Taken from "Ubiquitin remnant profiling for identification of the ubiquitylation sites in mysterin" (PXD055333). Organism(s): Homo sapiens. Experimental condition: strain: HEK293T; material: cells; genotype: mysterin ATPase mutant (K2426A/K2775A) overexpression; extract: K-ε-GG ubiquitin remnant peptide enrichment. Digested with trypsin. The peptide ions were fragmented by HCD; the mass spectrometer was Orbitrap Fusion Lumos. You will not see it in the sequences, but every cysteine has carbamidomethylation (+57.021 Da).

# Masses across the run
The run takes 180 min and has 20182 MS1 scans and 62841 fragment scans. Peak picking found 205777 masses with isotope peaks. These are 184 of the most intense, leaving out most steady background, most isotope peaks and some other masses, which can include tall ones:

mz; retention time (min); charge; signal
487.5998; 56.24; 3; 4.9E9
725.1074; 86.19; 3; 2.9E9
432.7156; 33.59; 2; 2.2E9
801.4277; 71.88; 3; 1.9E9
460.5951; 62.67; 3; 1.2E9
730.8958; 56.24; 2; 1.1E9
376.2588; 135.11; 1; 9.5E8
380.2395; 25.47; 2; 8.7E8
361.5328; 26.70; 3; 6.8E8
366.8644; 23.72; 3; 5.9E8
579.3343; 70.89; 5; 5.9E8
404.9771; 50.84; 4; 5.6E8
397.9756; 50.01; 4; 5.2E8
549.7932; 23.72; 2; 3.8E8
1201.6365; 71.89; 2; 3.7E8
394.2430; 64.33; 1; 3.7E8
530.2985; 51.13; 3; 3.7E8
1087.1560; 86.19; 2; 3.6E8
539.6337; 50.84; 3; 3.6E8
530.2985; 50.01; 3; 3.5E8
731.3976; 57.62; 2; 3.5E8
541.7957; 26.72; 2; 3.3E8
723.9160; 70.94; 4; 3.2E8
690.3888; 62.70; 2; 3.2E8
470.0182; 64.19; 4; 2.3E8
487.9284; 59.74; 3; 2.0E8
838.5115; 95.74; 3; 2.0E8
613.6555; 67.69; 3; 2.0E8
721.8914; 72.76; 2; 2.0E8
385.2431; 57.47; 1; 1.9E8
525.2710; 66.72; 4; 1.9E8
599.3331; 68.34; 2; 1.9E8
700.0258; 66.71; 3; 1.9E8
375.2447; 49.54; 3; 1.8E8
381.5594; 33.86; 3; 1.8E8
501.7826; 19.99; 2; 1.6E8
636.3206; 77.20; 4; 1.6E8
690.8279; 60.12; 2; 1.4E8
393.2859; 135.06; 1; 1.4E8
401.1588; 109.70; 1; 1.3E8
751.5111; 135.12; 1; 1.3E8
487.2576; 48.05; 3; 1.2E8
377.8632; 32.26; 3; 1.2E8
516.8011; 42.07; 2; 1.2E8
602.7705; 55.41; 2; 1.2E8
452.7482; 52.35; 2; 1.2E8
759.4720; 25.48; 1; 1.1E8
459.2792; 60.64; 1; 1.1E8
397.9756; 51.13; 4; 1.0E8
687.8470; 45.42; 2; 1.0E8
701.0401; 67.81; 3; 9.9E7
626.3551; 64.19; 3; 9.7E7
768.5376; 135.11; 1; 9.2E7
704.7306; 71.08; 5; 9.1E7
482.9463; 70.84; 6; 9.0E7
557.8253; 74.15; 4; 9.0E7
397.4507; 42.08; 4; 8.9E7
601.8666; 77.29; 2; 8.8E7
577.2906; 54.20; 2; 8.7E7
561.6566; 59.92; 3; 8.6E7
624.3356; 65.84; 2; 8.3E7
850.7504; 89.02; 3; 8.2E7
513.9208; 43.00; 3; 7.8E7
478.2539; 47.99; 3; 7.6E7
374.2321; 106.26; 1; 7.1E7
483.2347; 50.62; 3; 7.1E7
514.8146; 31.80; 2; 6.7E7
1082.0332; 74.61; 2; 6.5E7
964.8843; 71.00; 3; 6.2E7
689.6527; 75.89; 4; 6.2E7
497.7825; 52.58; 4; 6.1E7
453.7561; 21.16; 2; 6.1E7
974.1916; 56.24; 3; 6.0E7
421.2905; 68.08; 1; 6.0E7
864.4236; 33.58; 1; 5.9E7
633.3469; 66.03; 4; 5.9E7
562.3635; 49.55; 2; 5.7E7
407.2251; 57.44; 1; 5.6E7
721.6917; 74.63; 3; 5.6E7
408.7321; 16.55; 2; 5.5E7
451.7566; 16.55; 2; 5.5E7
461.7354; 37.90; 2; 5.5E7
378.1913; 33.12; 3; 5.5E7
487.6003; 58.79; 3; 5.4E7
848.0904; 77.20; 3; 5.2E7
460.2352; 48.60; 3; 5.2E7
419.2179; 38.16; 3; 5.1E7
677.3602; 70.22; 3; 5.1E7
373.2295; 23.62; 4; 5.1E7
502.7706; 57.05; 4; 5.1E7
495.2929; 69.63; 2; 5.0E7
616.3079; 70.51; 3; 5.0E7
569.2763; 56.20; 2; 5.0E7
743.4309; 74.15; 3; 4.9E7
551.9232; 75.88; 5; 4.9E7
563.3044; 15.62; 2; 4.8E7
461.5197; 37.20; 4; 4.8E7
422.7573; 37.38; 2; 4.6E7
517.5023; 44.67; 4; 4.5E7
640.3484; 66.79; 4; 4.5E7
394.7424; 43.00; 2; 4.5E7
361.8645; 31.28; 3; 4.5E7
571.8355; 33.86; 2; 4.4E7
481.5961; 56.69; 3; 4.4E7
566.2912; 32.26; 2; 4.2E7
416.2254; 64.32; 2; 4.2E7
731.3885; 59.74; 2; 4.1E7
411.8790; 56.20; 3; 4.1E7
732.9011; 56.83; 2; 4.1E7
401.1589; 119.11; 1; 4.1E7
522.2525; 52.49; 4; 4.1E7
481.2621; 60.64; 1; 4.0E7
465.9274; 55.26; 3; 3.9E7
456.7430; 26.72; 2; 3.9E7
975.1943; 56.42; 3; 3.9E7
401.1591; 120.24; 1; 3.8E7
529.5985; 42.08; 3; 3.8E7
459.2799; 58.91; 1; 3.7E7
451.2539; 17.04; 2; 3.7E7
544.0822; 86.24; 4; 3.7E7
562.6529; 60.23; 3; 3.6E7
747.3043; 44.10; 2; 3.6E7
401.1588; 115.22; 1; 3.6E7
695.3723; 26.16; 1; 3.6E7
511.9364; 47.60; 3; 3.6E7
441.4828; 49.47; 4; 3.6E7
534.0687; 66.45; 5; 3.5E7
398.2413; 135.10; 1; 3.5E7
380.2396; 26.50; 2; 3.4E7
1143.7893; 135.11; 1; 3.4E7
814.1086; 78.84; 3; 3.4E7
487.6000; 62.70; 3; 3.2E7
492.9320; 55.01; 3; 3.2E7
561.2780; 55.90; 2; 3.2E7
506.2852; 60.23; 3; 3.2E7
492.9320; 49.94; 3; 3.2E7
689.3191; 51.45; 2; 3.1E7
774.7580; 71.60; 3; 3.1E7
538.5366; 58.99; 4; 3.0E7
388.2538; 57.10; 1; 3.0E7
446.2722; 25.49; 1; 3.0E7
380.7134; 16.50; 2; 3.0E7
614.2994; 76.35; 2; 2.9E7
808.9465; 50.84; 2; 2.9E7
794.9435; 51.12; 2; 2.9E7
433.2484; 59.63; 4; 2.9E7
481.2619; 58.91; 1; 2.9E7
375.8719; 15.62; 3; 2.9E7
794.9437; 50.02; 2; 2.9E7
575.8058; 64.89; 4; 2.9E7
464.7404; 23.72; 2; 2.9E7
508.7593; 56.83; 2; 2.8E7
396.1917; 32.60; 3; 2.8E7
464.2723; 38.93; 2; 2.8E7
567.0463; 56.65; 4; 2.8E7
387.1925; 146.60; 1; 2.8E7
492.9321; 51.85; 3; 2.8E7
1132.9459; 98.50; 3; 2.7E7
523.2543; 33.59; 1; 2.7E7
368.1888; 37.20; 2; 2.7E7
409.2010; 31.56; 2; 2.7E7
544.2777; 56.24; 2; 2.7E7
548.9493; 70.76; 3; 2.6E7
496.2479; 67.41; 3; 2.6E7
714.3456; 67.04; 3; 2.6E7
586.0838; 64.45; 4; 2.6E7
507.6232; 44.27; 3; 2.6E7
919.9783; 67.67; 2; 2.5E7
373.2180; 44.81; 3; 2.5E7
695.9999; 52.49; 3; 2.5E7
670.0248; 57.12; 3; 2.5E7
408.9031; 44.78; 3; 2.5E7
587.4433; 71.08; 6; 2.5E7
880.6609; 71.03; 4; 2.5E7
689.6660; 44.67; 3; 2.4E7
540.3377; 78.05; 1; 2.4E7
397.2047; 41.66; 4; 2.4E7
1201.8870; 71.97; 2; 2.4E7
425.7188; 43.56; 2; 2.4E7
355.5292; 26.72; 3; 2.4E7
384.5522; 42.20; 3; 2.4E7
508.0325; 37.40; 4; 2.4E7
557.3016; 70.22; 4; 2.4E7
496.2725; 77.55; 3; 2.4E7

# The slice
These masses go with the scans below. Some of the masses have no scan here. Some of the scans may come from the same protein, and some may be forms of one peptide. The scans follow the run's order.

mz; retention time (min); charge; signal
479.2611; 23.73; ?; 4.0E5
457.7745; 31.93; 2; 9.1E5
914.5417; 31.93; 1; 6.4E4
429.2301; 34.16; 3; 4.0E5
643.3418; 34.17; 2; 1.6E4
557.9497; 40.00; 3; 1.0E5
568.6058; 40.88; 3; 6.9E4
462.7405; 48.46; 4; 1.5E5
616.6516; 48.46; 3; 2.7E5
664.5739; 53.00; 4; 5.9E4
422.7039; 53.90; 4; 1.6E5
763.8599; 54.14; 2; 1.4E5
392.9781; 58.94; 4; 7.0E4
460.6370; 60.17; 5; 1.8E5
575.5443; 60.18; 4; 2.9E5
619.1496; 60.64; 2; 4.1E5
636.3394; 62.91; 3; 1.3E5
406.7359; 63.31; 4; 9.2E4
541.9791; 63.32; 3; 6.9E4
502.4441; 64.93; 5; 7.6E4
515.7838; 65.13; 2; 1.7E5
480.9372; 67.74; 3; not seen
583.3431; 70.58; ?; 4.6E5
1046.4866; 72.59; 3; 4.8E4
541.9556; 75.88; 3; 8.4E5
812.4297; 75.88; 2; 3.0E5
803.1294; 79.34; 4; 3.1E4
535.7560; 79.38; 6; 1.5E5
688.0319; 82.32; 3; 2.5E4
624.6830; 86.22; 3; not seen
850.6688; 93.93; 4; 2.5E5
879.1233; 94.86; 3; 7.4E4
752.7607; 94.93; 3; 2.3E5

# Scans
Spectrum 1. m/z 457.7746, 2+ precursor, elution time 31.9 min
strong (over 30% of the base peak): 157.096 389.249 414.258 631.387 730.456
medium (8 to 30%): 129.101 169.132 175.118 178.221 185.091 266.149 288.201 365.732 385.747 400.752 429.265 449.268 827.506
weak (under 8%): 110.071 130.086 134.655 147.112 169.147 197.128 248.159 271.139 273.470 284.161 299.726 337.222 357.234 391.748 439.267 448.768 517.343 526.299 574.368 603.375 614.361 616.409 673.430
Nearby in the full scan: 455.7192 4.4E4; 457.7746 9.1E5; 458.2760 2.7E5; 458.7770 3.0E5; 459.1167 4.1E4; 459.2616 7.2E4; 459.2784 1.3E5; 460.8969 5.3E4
Proposed peptide: SPVK[+114.0429]TIR
P(correct): 99%
Source protein: Casein kinase II subunit beta (CSNK2B, P67870)
Marked peaks:
- 631.387: y(4)
- 414.258: y(6)(2+)
- 730.456: y(5)
- 389.249: y(3)
- 157.096: a(2)
- 185.091: b(2)
- 175.118: y(1)
- 169.132: int PV-CO
- 827.506: y(6)
- 365.732: y(5)(2+)
- 288.201: y(2)
- 449.268: p-NH3(2+)
- 266.149: b(3)-H2O
- 197.128: int PV
- 284.161: b(3)
- 526.299: b(4)
- 614.361: y(4)-NH3
- 448.768: p-H2O(2+)
- 439.267: int PVK[+114.0429]

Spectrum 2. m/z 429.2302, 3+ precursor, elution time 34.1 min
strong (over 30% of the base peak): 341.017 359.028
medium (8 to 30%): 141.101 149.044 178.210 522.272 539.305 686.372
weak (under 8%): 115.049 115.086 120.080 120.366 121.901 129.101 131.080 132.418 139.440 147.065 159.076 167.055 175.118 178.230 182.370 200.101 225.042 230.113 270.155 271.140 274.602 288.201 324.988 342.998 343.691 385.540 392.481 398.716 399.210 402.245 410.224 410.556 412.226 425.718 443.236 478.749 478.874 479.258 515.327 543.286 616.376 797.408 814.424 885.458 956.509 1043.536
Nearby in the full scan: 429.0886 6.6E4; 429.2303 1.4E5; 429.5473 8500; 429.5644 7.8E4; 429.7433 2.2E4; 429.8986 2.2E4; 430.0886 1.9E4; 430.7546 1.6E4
Proposed peptide: K[+114.0429]SAAQFHNLR
P(correct): 99%
Source protein: Pentatricopeptide repeat-containing protein 1, mitochondrial (PTCD1, O75127)
Marked peaks:
- 686.372: y(5)
- 539.305: y(4)
- 522.272: y(9)(2+)
- 402.245: y(3)
- 175.118: y(1)
- 443.236: y(7)(2+)
- 814.424: y(6)
- 120.080: F immonium
- 270.155: y(4)(2+)
- 288.201: y(2)
- 478.749: y(8)(2+)
- 343.691: y(5)(2+)
- 271.140: int AAQ
- 399.210: y(6)-NH3(2+)
- 230.113: int SAA
- 956.509: y(8)
- 797.408: y(6)-NH3
- 1043.536: y(9)
- 885.458: y(7)

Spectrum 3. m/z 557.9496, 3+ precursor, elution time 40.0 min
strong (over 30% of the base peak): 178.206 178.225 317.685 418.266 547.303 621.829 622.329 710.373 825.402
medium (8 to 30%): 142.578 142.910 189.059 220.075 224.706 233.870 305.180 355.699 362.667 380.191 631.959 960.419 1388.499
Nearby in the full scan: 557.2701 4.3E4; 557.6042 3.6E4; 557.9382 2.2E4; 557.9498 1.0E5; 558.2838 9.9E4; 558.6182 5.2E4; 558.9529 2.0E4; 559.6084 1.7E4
Proposed peptide: K[+114.0429]QKYNADYELSAK
P(correct): 45%
Runners-up: KQK[+114.0429]YNADYELSAK 45%
Localization is not certain.
Source protein: Metaxin-3 (MTX3, Q5HYI7)
Marked peaks (best match):
- 825.402: y(7)
- 710.373: y(6)
- 418.266: y(4)
- 547.303: y(5)
- 305.180: y(3)
- 380.191: b(5)-NH3(2+)

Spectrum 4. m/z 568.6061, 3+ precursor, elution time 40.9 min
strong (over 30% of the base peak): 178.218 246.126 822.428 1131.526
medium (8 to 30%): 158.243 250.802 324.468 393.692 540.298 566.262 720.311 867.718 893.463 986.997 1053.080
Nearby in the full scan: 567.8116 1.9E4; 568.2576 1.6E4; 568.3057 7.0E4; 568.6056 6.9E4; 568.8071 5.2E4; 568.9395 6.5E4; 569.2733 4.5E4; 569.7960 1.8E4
Proposed peptide: CIGK[+114.0429]PGGSLDNSEQK
P(correct): 60%
Runners-up: anything else 40%
Source protein: Mitochondrial import inner membrane translocase subunit Tim13 (TIMM13, Q9Y5L4), if the peptide is right
Marked peaks:
- 246.126: y(4)(2+)
- 1131.526: y(11)
- 566.262: y(11)(2+)
- 720.311: y(6)

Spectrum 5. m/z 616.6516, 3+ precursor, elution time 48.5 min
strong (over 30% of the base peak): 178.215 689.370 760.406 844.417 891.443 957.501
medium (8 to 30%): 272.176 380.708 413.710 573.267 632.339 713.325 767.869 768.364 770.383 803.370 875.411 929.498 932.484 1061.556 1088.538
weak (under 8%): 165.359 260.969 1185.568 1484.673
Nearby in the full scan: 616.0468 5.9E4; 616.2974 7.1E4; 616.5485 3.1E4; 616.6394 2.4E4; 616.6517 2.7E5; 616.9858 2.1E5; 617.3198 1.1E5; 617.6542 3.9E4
Proposed peptide: TRGEELTGLMAGSQK[+114.0429]R
P(correct): 90%
Source protein: Synaptosomal-associated protein 47 (SNAP47, Q5SQN1)
Marked peaks:
- 689.370: y(5)
- 957.501: b(9)
- 844.417: b(8)
- 760.406: y(6)
- 891.443: y(7)
- 1088.538: b(10)
- 632.339: y(4)
- 413.710: b(8)-H2O(2+)
- 573.267: b(5)
- 1061.556: y(9)
- 380.708: y(6)(2+)

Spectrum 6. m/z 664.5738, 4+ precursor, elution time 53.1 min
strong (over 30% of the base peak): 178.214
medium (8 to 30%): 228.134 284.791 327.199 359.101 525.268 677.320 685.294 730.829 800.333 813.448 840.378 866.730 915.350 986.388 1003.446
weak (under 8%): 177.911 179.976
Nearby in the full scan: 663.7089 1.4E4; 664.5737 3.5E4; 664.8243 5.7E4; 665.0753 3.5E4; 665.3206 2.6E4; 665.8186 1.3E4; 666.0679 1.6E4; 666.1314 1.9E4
Proposed peptide: ALK[+114.0429]PSVKVYAAEPSNADDCYQSK
P(correct): 30%
Runners-up: ALKPSVK[+114.0429]VYAAEPSNADDCYQSK 30%; anything else 40%
Localization is not certain.
Source protein: Serine racemase (SRR, Q9GZT4), if the peptide is right
Marked peaks (best match):
- 915.350: y(7)
- 525.268: y(4)
- 685.294: y(5)
- 800.333: y(6)
- 986.388: y(8)

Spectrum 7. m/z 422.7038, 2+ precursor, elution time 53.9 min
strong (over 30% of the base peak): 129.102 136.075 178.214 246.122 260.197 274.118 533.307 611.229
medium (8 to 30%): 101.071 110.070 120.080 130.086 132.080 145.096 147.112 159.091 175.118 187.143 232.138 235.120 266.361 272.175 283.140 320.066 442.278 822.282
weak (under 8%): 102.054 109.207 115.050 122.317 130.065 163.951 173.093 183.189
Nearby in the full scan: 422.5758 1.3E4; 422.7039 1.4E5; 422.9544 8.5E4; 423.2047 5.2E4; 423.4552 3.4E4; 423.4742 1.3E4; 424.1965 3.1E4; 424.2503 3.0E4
Proposed peptide: no reliable match

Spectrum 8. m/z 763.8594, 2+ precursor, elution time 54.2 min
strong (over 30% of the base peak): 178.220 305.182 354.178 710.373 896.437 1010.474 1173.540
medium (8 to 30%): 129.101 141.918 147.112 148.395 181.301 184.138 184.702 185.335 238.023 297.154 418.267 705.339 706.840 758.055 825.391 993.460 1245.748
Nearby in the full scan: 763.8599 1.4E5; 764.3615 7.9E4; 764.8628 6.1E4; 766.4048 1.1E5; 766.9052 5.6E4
Proposed peptide: [-17.0265]-QK[+114.0429]YNADYELSAK
P(correct): 99%
Source protein: Metaxin-3 (MTX3, Q5HYI7)
Marked peaks:
- 1173.540: y(10)
- 354.178: b(2)
- 1010.474: y(9)
- 710.373: y(6)
- 896.437: y(8)
- 305.182: y(3)
- 418.267: y(4)
- 825.391: y(7)
- 993.460: y(9)-NH3
- 129.101: y(1)-H2O
- 147.112: y(1)

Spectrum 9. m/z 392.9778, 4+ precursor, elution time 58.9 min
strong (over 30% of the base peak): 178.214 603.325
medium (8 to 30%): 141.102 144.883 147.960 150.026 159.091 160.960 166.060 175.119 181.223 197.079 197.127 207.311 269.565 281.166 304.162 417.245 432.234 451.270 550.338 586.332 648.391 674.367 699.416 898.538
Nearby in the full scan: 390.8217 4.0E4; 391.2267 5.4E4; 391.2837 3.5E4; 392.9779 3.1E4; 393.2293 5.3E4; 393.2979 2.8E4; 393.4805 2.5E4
Proposed peptide: KK[+114.0429]SGALPVAWLER
P(correct): 55%
Runners-up: K[+114.0429]KSGALPVAWLER 40%
Localization is not certain.
Source protein: GPI-anchor transamidase component GPAA1 (GPAA1, O43292)
Marked peaks (best match):
- 603.325: y(4)
- 175.119: y(1)
- 417.245: y(3)
- 674.367: y(5)
- 699.416: b(6)
- 586.332: b(5)
- 304.162: y(2)
- 159.091: W immonium

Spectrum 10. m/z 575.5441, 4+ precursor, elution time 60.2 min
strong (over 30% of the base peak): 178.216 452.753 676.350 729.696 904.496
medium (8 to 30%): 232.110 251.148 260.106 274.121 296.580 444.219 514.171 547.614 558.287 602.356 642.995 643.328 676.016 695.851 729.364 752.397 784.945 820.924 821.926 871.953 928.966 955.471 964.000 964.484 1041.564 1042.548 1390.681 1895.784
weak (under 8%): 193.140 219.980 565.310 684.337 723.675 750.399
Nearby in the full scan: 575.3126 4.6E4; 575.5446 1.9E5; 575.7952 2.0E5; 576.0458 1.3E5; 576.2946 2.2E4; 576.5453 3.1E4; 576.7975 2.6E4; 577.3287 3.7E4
Proposed peptide: ICVANTHLYWHPK[+114.0429]GGYIR
P(correct): 99%
Source protein: 2',5'-phosphodiesterase 12 (PDE12, Q6L8Q7)
Marked peaks:
- 904.496: y(7)
- 452.753: y(7)(2+)
- 676.350: y(16)(3+) 13C
- 729.696: y(17)(3+) 13C
- 232.110: int CV-CO
- 643.328: y(15)(3+) 13C
- 676.016: y(16)(3+)
- 964.000: y(15)(2+)
- 729.364: y(17)(3+)
- 752.397: y(11)(2+)
- 642.995: y(15)(3+)
- 695.851: y(10)(2+)
- 274.121: b(2)
- 1041.564: y(8)
- 251.148: int HL
- 260.106: int CV
- 955.471: y(15)-NH3(2+)
- 1390.681: y(10)
- 547.614: y(12)(3+)
- 444.219: b(4)
- 820.924: y(12)(2+)
- 565.310: y(5)

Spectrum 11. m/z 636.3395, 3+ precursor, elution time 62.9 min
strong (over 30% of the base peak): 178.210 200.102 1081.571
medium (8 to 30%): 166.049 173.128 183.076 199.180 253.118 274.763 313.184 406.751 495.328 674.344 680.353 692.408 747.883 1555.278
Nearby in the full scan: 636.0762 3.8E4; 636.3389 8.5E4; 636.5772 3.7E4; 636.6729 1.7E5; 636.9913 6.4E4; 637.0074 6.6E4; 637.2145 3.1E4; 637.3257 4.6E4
Proposed peptide: AQILGGANTPYEK[+114.0429]GVFK
P(correct): 85%
Runners-up: anything else 15%
Source protein: Ubiquitin-conjugating enzyme E2 T (UBE2T, Q9NPD8)
Marked peaks:
- 1081.571: y(8)
- 200.102: b(2)
- 183.076: b(2)-NH3
- 313.184: b(3)
- 692.408: y(5)

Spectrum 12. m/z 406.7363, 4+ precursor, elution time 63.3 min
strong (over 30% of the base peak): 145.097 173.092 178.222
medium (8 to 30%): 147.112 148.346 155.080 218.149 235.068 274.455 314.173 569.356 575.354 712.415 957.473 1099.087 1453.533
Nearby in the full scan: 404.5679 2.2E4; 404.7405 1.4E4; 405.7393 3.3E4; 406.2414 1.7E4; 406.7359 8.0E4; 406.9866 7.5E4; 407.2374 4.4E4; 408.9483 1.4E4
Proposed peptide: ATAAELLK[+114.0429]HPFLAK
P(correct): 90%
Source protein: Serine/threonine-protein kinase PAK 4 (PAK4, O96013)
Marked peaks:
- 145.097: a(2)
- 173.092: b(2)
- 575.354: y(5)
- 218.149: y(2)
- 712.415: y(6)
- 147.112: y(1)
- 155.080: b(2)-H2O
- 314.173: int AEL

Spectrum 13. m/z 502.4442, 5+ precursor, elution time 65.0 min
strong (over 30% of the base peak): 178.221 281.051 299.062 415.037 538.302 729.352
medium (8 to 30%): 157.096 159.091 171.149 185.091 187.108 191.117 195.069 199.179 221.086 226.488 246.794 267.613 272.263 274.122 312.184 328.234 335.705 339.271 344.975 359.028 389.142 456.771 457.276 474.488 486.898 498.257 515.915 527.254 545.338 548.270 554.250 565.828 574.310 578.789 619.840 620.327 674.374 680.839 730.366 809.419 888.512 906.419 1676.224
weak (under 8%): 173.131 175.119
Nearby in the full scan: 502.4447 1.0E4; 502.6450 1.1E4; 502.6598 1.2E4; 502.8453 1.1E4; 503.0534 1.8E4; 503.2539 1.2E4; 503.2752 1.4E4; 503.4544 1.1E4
Proposed peptide: DVCIHTWPCTYYLEPK[+114.0429]RR
P(correct): 90%
Source protein: Synaptosomal-associated protein 47 (SNAP47, Q5SQN1)
Marked peaks:
- 538.302: y(7)(2+)
- 457.276: y(6)(2+) 13C
- 159.091: W immonium
- 456.771: y(6)(2+)
- 335.705: y(4)(2+)
- 619.840: y(8)(2+)
- 187.108: a(2)
- 175.119: y(1)

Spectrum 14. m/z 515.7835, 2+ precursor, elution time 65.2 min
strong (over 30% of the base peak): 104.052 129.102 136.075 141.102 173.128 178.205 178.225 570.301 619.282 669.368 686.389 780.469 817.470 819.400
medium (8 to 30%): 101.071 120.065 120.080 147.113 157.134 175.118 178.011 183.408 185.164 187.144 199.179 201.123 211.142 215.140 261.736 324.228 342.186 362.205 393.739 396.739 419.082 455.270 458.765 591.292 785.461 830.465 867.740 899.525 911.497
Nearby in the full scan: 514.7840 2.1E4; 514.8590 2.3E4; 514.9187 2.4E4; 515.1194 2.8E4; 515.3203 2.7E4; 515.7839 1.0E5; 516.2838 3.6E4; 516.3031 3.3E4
Proposed peptide: MPLLDVK[+114.0429]T
P(correct): 99%
Source protein: Small integral membrane protein 29 (SMIM29, Q86T20)
Marked peaks:
- 104.052: M immonium
- 570.301: b(5)
- 669.368: b(6)
- 780.469: int PLLDVK[+114.0429]
- 342.186: b(3)
- 120.065: y(1)
- 455.270: b(4)
- 899.525: y(7)
- 911.497: b(7)
- 324.228: int PLL
- 362.205: y(2)

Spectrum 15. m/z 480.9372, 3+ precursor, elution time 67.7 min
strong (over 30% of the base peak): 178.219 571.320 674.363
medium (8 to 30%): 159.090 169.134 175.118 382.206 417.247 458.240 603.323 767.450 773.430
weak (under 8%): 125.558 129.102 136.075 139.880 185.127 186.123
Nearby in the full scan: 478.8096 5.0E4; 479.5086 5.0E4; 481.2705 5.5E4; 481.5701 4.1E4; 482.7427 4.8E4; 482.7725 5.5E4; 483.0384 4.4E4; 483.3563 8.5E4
Proposed peptide: K[+114.0429]SGALPVAWLER
P(correct): 99%
Source protein: GPI-anchor transamidase component GPAA1 (GPAA1, O43292)
Marked peaks:
- 571.320: b(5)
- 674.363: y(5)
- 603.323: y(4)
- 417.247: y(3)
- 175.118: y(1)
- 773.430: y(6)
- 159.090: W immonium
- 458.240: b(4)
- 767.450: b(7)
- 185.127: int AL

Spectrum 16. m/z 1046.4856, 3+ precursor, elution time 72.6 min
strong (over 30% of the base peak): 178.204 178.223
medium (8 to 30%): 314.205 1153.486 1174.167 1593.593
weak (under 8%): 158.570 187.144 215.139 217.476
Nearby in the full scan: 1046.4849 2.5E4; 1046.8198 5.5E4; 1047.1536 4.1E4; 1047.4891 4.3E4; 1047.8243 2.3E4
Proposed peptide: TIVITK[+114.0429]TTPQSEMGGYYCNVCDCVVK
P(correct): 60%
Runners-up: anything else 40%
Source protein: Zinc finger matrin-type protein 2 (ZMAT2, Q96NC0), if the peptide is right
Marked peaks:
- 1153.486: y(9)
- 314.205: b(3)
- 215.139: b(2)
- 187.144: a(2)

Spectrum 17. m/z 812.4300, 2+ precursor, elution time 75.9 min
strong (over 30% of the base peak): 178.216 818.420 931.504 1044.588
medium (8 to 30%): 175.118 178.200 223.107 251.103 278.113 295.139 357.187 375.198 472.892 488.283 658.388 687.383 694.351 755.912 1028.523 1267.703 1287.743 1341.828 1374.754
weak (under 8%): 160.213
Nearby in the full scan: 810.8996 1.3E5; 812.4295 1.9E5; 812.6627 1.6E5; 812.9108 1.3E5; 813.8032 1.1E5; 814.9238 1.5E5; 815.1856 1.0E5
Proposed peptide: SYSK[+114.0429]LLCGLLAER
P(correct): 99%
Source protein: Macrophage migration inhibitory factor (MIF, P14174)
Marked peaks:
- 931.504: y(8)
- 1044.588: y(9)
- 818.420: y(7)
- 223.107: a(2)
- 658.388: y(6)
- 375.198: y(3)
- 175.118: y(1)
- 687.383: y(11)(2+)
- 357.187: y(3)-H2O
- 488.283: y(4)
- 251.103: b(2)

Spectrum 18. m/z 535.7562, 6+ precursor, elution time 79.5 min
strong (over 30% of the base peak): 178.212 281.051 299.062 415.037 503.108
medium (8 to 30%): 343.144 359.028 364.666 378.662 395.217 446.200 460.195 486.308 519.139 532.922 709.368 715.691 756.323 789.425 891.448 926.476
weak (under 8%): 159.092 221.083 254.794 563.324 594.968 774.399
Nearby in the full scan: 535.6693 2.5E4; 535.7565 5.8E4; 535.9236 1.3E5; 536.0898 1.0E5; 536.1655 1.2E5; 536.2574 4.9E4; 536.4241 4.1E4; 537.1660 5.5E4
Proposed peptide: HHHTDGAYFGTGFPHMLFMVHPEYRPK
P(correct): 90%
Source protein: Casein kinase II subunit beta (CSNK2B, P67870)
Marked peaks:
- 789.425: y(6)
- 460.195: b(8)(2+)
- 378.662: b(7)(2+)
- 756.323: b(7)
- 395.217: y(6)(2+)
- 891.448: y(14)(2+)
- 532.922: p-NH3(6+)
- 343.144: b(6)(2+)
- 926.476: y(7)
- 563.324: y(4)
- 774.399: y(12)(2+)

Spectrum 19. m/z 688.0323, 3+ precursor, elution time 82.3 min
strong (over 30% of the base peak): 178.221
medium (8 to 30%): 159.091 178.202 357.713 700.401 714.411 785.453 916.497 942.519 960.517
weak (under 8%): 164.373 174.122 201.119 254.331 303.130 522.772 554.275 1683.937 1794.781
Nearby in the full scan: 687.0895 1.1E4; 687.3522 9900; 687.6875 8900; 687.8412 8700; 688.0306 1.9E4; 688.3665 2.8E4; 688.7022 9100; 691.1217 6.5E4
Proposed peptide: K[+114.0429]SLVGTPYWMAPELISR
P(correct): 90%
Source protein: Serine/threonine-protein kinase PAK 4 (PAK4, O96013)
Marked peaks:
- 714.411: y(6)
- 785.453: y(7)
- 159.091: W immonium
- 916.497: y(8)
- 960.517: b(8)
- 357.713: y(6)(2+)
- 942.519: b(8)-H2O
- 700.401: b(6)

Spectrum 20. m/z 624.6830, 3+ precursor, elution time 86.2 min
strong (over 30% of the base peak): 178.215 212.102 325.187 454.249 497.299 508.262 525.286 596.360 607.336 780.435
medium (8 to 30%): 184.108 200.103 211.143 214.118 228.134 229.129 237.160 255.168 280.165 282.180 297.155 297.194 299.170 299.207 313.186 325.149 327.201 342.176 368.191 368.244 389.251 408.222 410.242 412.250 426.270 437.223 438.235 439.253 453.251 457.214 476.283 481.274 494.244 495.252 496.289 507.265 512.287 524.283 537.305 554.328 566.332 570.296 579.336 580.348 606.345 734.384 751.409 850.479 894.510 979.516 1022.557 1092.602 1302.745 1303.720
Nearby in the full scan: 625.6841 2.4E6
Proposed peptide: MPEVIPILEVQFSK[+114.0429]K
P(correct): 90%
Runners-up: MPEVIPILEVQFSKK[+114.0429] 5%
Localization is not certain.
Source protein: Synaptosomal-associated protein 47 (SNAP47, Q5SQN1)
Marked peaks (best match):
- 780.435: b(7)
- 751.409: y(5)
- 570.296: b(5)
- 476.283: y(3)
- 734.384: y(5)-NH3
- 457.214: b(4)
- 850.479: y(6)
- 1022.557: b(9)
- 389.251: y(2)
- 1302.745: y(10)
- 979.516: y(7)
- 1092.602: y(8)

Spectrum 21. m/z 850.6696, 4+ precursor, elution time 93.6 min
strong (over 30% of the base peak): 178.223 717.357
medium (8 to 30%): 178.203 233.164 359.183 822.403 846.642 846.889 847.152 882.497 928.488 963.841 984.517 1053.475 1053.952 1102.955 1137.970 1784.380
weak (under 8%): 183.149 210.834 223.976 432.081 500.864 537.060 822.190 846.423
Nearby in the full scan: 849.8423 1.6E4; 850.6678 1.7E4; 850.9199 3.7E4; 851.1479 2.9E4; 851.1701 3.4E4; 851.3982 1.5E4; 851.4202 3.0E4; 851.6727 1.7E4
Proposed peptide: no reliable match

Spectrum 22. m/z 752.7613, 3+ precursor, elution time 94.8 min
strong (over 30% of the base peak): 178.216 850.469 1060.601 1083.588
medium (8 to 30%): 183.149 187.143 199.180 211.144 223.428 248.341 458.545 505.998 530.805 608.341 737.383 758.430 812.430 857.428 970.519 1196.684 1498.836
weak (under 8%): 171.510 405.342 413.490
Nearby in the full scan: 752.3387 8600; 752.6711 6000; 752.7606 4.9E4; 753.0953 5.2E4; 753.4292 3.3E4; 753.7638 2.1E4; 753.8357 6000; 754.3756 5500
Proposed peptide: LISAK[+114.0429]MPEVIPILEVQFSK
P(correct): 90%
Source protein: Synaptosomal-associated protein 47 (SNAP47, Q5SQN1)
Marked peaks:
- 1060.601: y(9)
- 850.469: y(7)
- 1083.588: b(9)
- 199.180: a(2)
- 530.805: y(9)(2+)
- 737.383: y(6)
- 183.149: int IP-CO
- 211.144: int IP
- 1498.836: y(13)
- 608.341: y(5)
- 1196.684: b(10)
- 758.430: b(6)

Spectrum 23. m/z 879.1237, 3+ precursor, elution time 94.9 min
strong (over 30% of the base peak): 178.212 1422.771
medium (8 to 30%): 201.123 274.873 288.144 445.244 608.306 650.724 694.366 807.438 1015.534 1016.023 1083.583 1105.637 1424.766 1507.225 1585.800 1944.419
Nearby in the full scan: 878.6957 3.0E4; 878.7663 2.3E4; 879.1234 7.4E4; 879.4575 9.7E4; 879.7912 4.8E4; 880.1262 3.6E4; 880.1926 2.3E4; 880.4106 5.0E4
Proposed peptide: SLNQYPALYYPELYILK[+114.0429]GGYR
P(correct): 90%
Source protein: M-phase inducer phosphatase 3 (CDC25C, P30307)
Marked peaks:
- 1422.771: y(11)
- 807.438: y(6)
- 1015.534: y(16)(2+)
- 445.244: int YPAL
- 1083.583: y(8)
- 694.366: y(5)
- 608.306: int PALYY
- 201.123: b(2)

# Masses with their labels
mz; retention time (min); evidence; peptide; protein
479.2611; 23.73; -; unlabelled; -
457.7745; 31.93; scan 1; SPVK[+114.0429]TIR; CSNK2B
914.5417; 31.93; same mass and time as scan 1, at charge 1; SPVK[+114.0429]TIR; CSNK2B
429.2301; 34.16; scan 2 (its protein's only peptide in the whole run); K[+114.0429]SAAQFHNLR; PTCD1 (rests on one peptide)
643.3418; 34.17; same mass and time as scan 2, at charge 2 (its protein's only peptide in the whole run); K[+114.0429]SAAQFHNLR; PTCD1 (rests on one peptide)
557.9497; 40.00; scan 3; K[+114.0429]QKYNADYELSAK (site uncertain); MTX3
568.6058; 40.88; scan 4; CIGK[+114.0429]PGGSLDNSEQK (uncertain); TIMM13, if the peptide is right
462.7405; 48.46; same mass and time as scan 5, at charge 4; TRGEELTGLMAGSQK[+114.0429]R; SNAP47
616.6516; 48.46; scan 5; TRGEELTGLMAGSQK[+114.0429]R; SNAP47
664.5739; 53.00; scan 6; ALK[+114.0429]PSVKVYAAEPSNADDCYQSK (only a guess); SRR, if the peptide is right
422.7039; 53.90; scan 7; unlabelled; -
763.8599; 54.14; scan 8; [-17.0265]-QK[+114.0429]YNADYELSAK; MTX3
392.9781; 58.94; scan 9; KK[+114.0429]SGALPVAWLER (site uncertain); GPAA1
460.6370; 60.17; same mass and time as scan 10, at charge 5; ICVANTHLYWHPK[+114.0429]GGYIR; PDE12
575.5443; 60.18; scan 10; ICVANTHLYWHPK[+114.0429]GGYIR; PDE12
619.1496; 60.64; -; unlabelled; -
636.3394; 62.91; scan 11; AQILGGANTPYEK[+114.0429]GVFK; UBE2T
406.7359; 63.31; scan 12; ATAAELLK[+114.0429]HPFLAK; PAK4
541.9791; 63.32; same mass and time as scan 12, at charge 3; ATAAELLK[+114.0429]HPFLAK; PAK4
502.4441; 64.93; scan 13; DVCIHTWPCTYYLEPK[+114.0429]RR; SNAP47
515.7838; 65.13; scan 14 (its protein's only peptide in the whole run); MPLLDVK[+114.0429]T; SMIM29 (rests on one peptide)
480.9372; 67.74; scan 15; K[+114.0429]SGALPVAWLER; GPAA1
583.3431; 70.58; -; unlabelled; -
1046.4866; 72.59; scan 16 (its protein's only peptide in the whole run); TIVITK[+114.0429]TTPQSEMGGYYCNVCDCVVK (uncertain); ZMAT2, if the peptide is right (rests on one peptide)
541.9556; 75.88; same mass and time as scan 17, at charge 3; SYSK[+114.0429]LLCGLLAER; MIF
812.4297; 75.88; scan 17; SYSK[+114.0429]LLCGLLAER; MIF
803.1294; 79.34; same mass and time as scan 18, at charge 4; HHHTDGAYFGTGFPHMLFMVHPEYRPK; CSNK2B
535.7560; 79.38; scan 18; HHHTDGAYFGTGFPHMLFMVHPEYRPK; CSNK2B
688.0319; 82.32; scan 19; K[+114.0429]SLVGTPYWMAPELISR; PAK4
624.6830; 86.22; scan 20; MPEVIPILEVQFSK[+114.0429]K (site uncertain); SNAP47
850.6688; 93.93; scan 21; unlabelled; -
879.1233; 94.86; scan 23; SLNQYPALYYPELYILK[+114.0429]GGYR; CDC25C
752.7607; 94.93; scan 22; LISAK[+114.0429]MPEVIPILEVQFSK; SNAP47

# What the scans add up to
- Scans 1 and 18: 2 peptides of Casein kinase II subunit beta (CSNK2B, P67870). These scans cover residues 151-177 and 209-215 of its 215 residues.
- Scans 3 and 8: 2 peptides of Metaxin-3 (MTX3, Q5HYI7). These scans cover residues 75-87 of its 312 residues.
- Scans 5, 13, 20 and 22: 4 peptides of Synaptosomal-associated protein 47 (SNAP47, Q5SQN1). These scans cover residues 49-66, 162-177 and 327-346 of its 464 residues.
- Scans 9 and 15: 2 peptides of GPI-anchor transamidase component GPAA1 (GPAA1, O43292). These scans cover residues 82-94 of its 621 residues.
- Scans 12 and 19: 2 peptides of Serine/threonine-protein kinase PAK 4 (PAK4, O96013). These scans cover residues 473-489 and 561-574 of its 591 residues.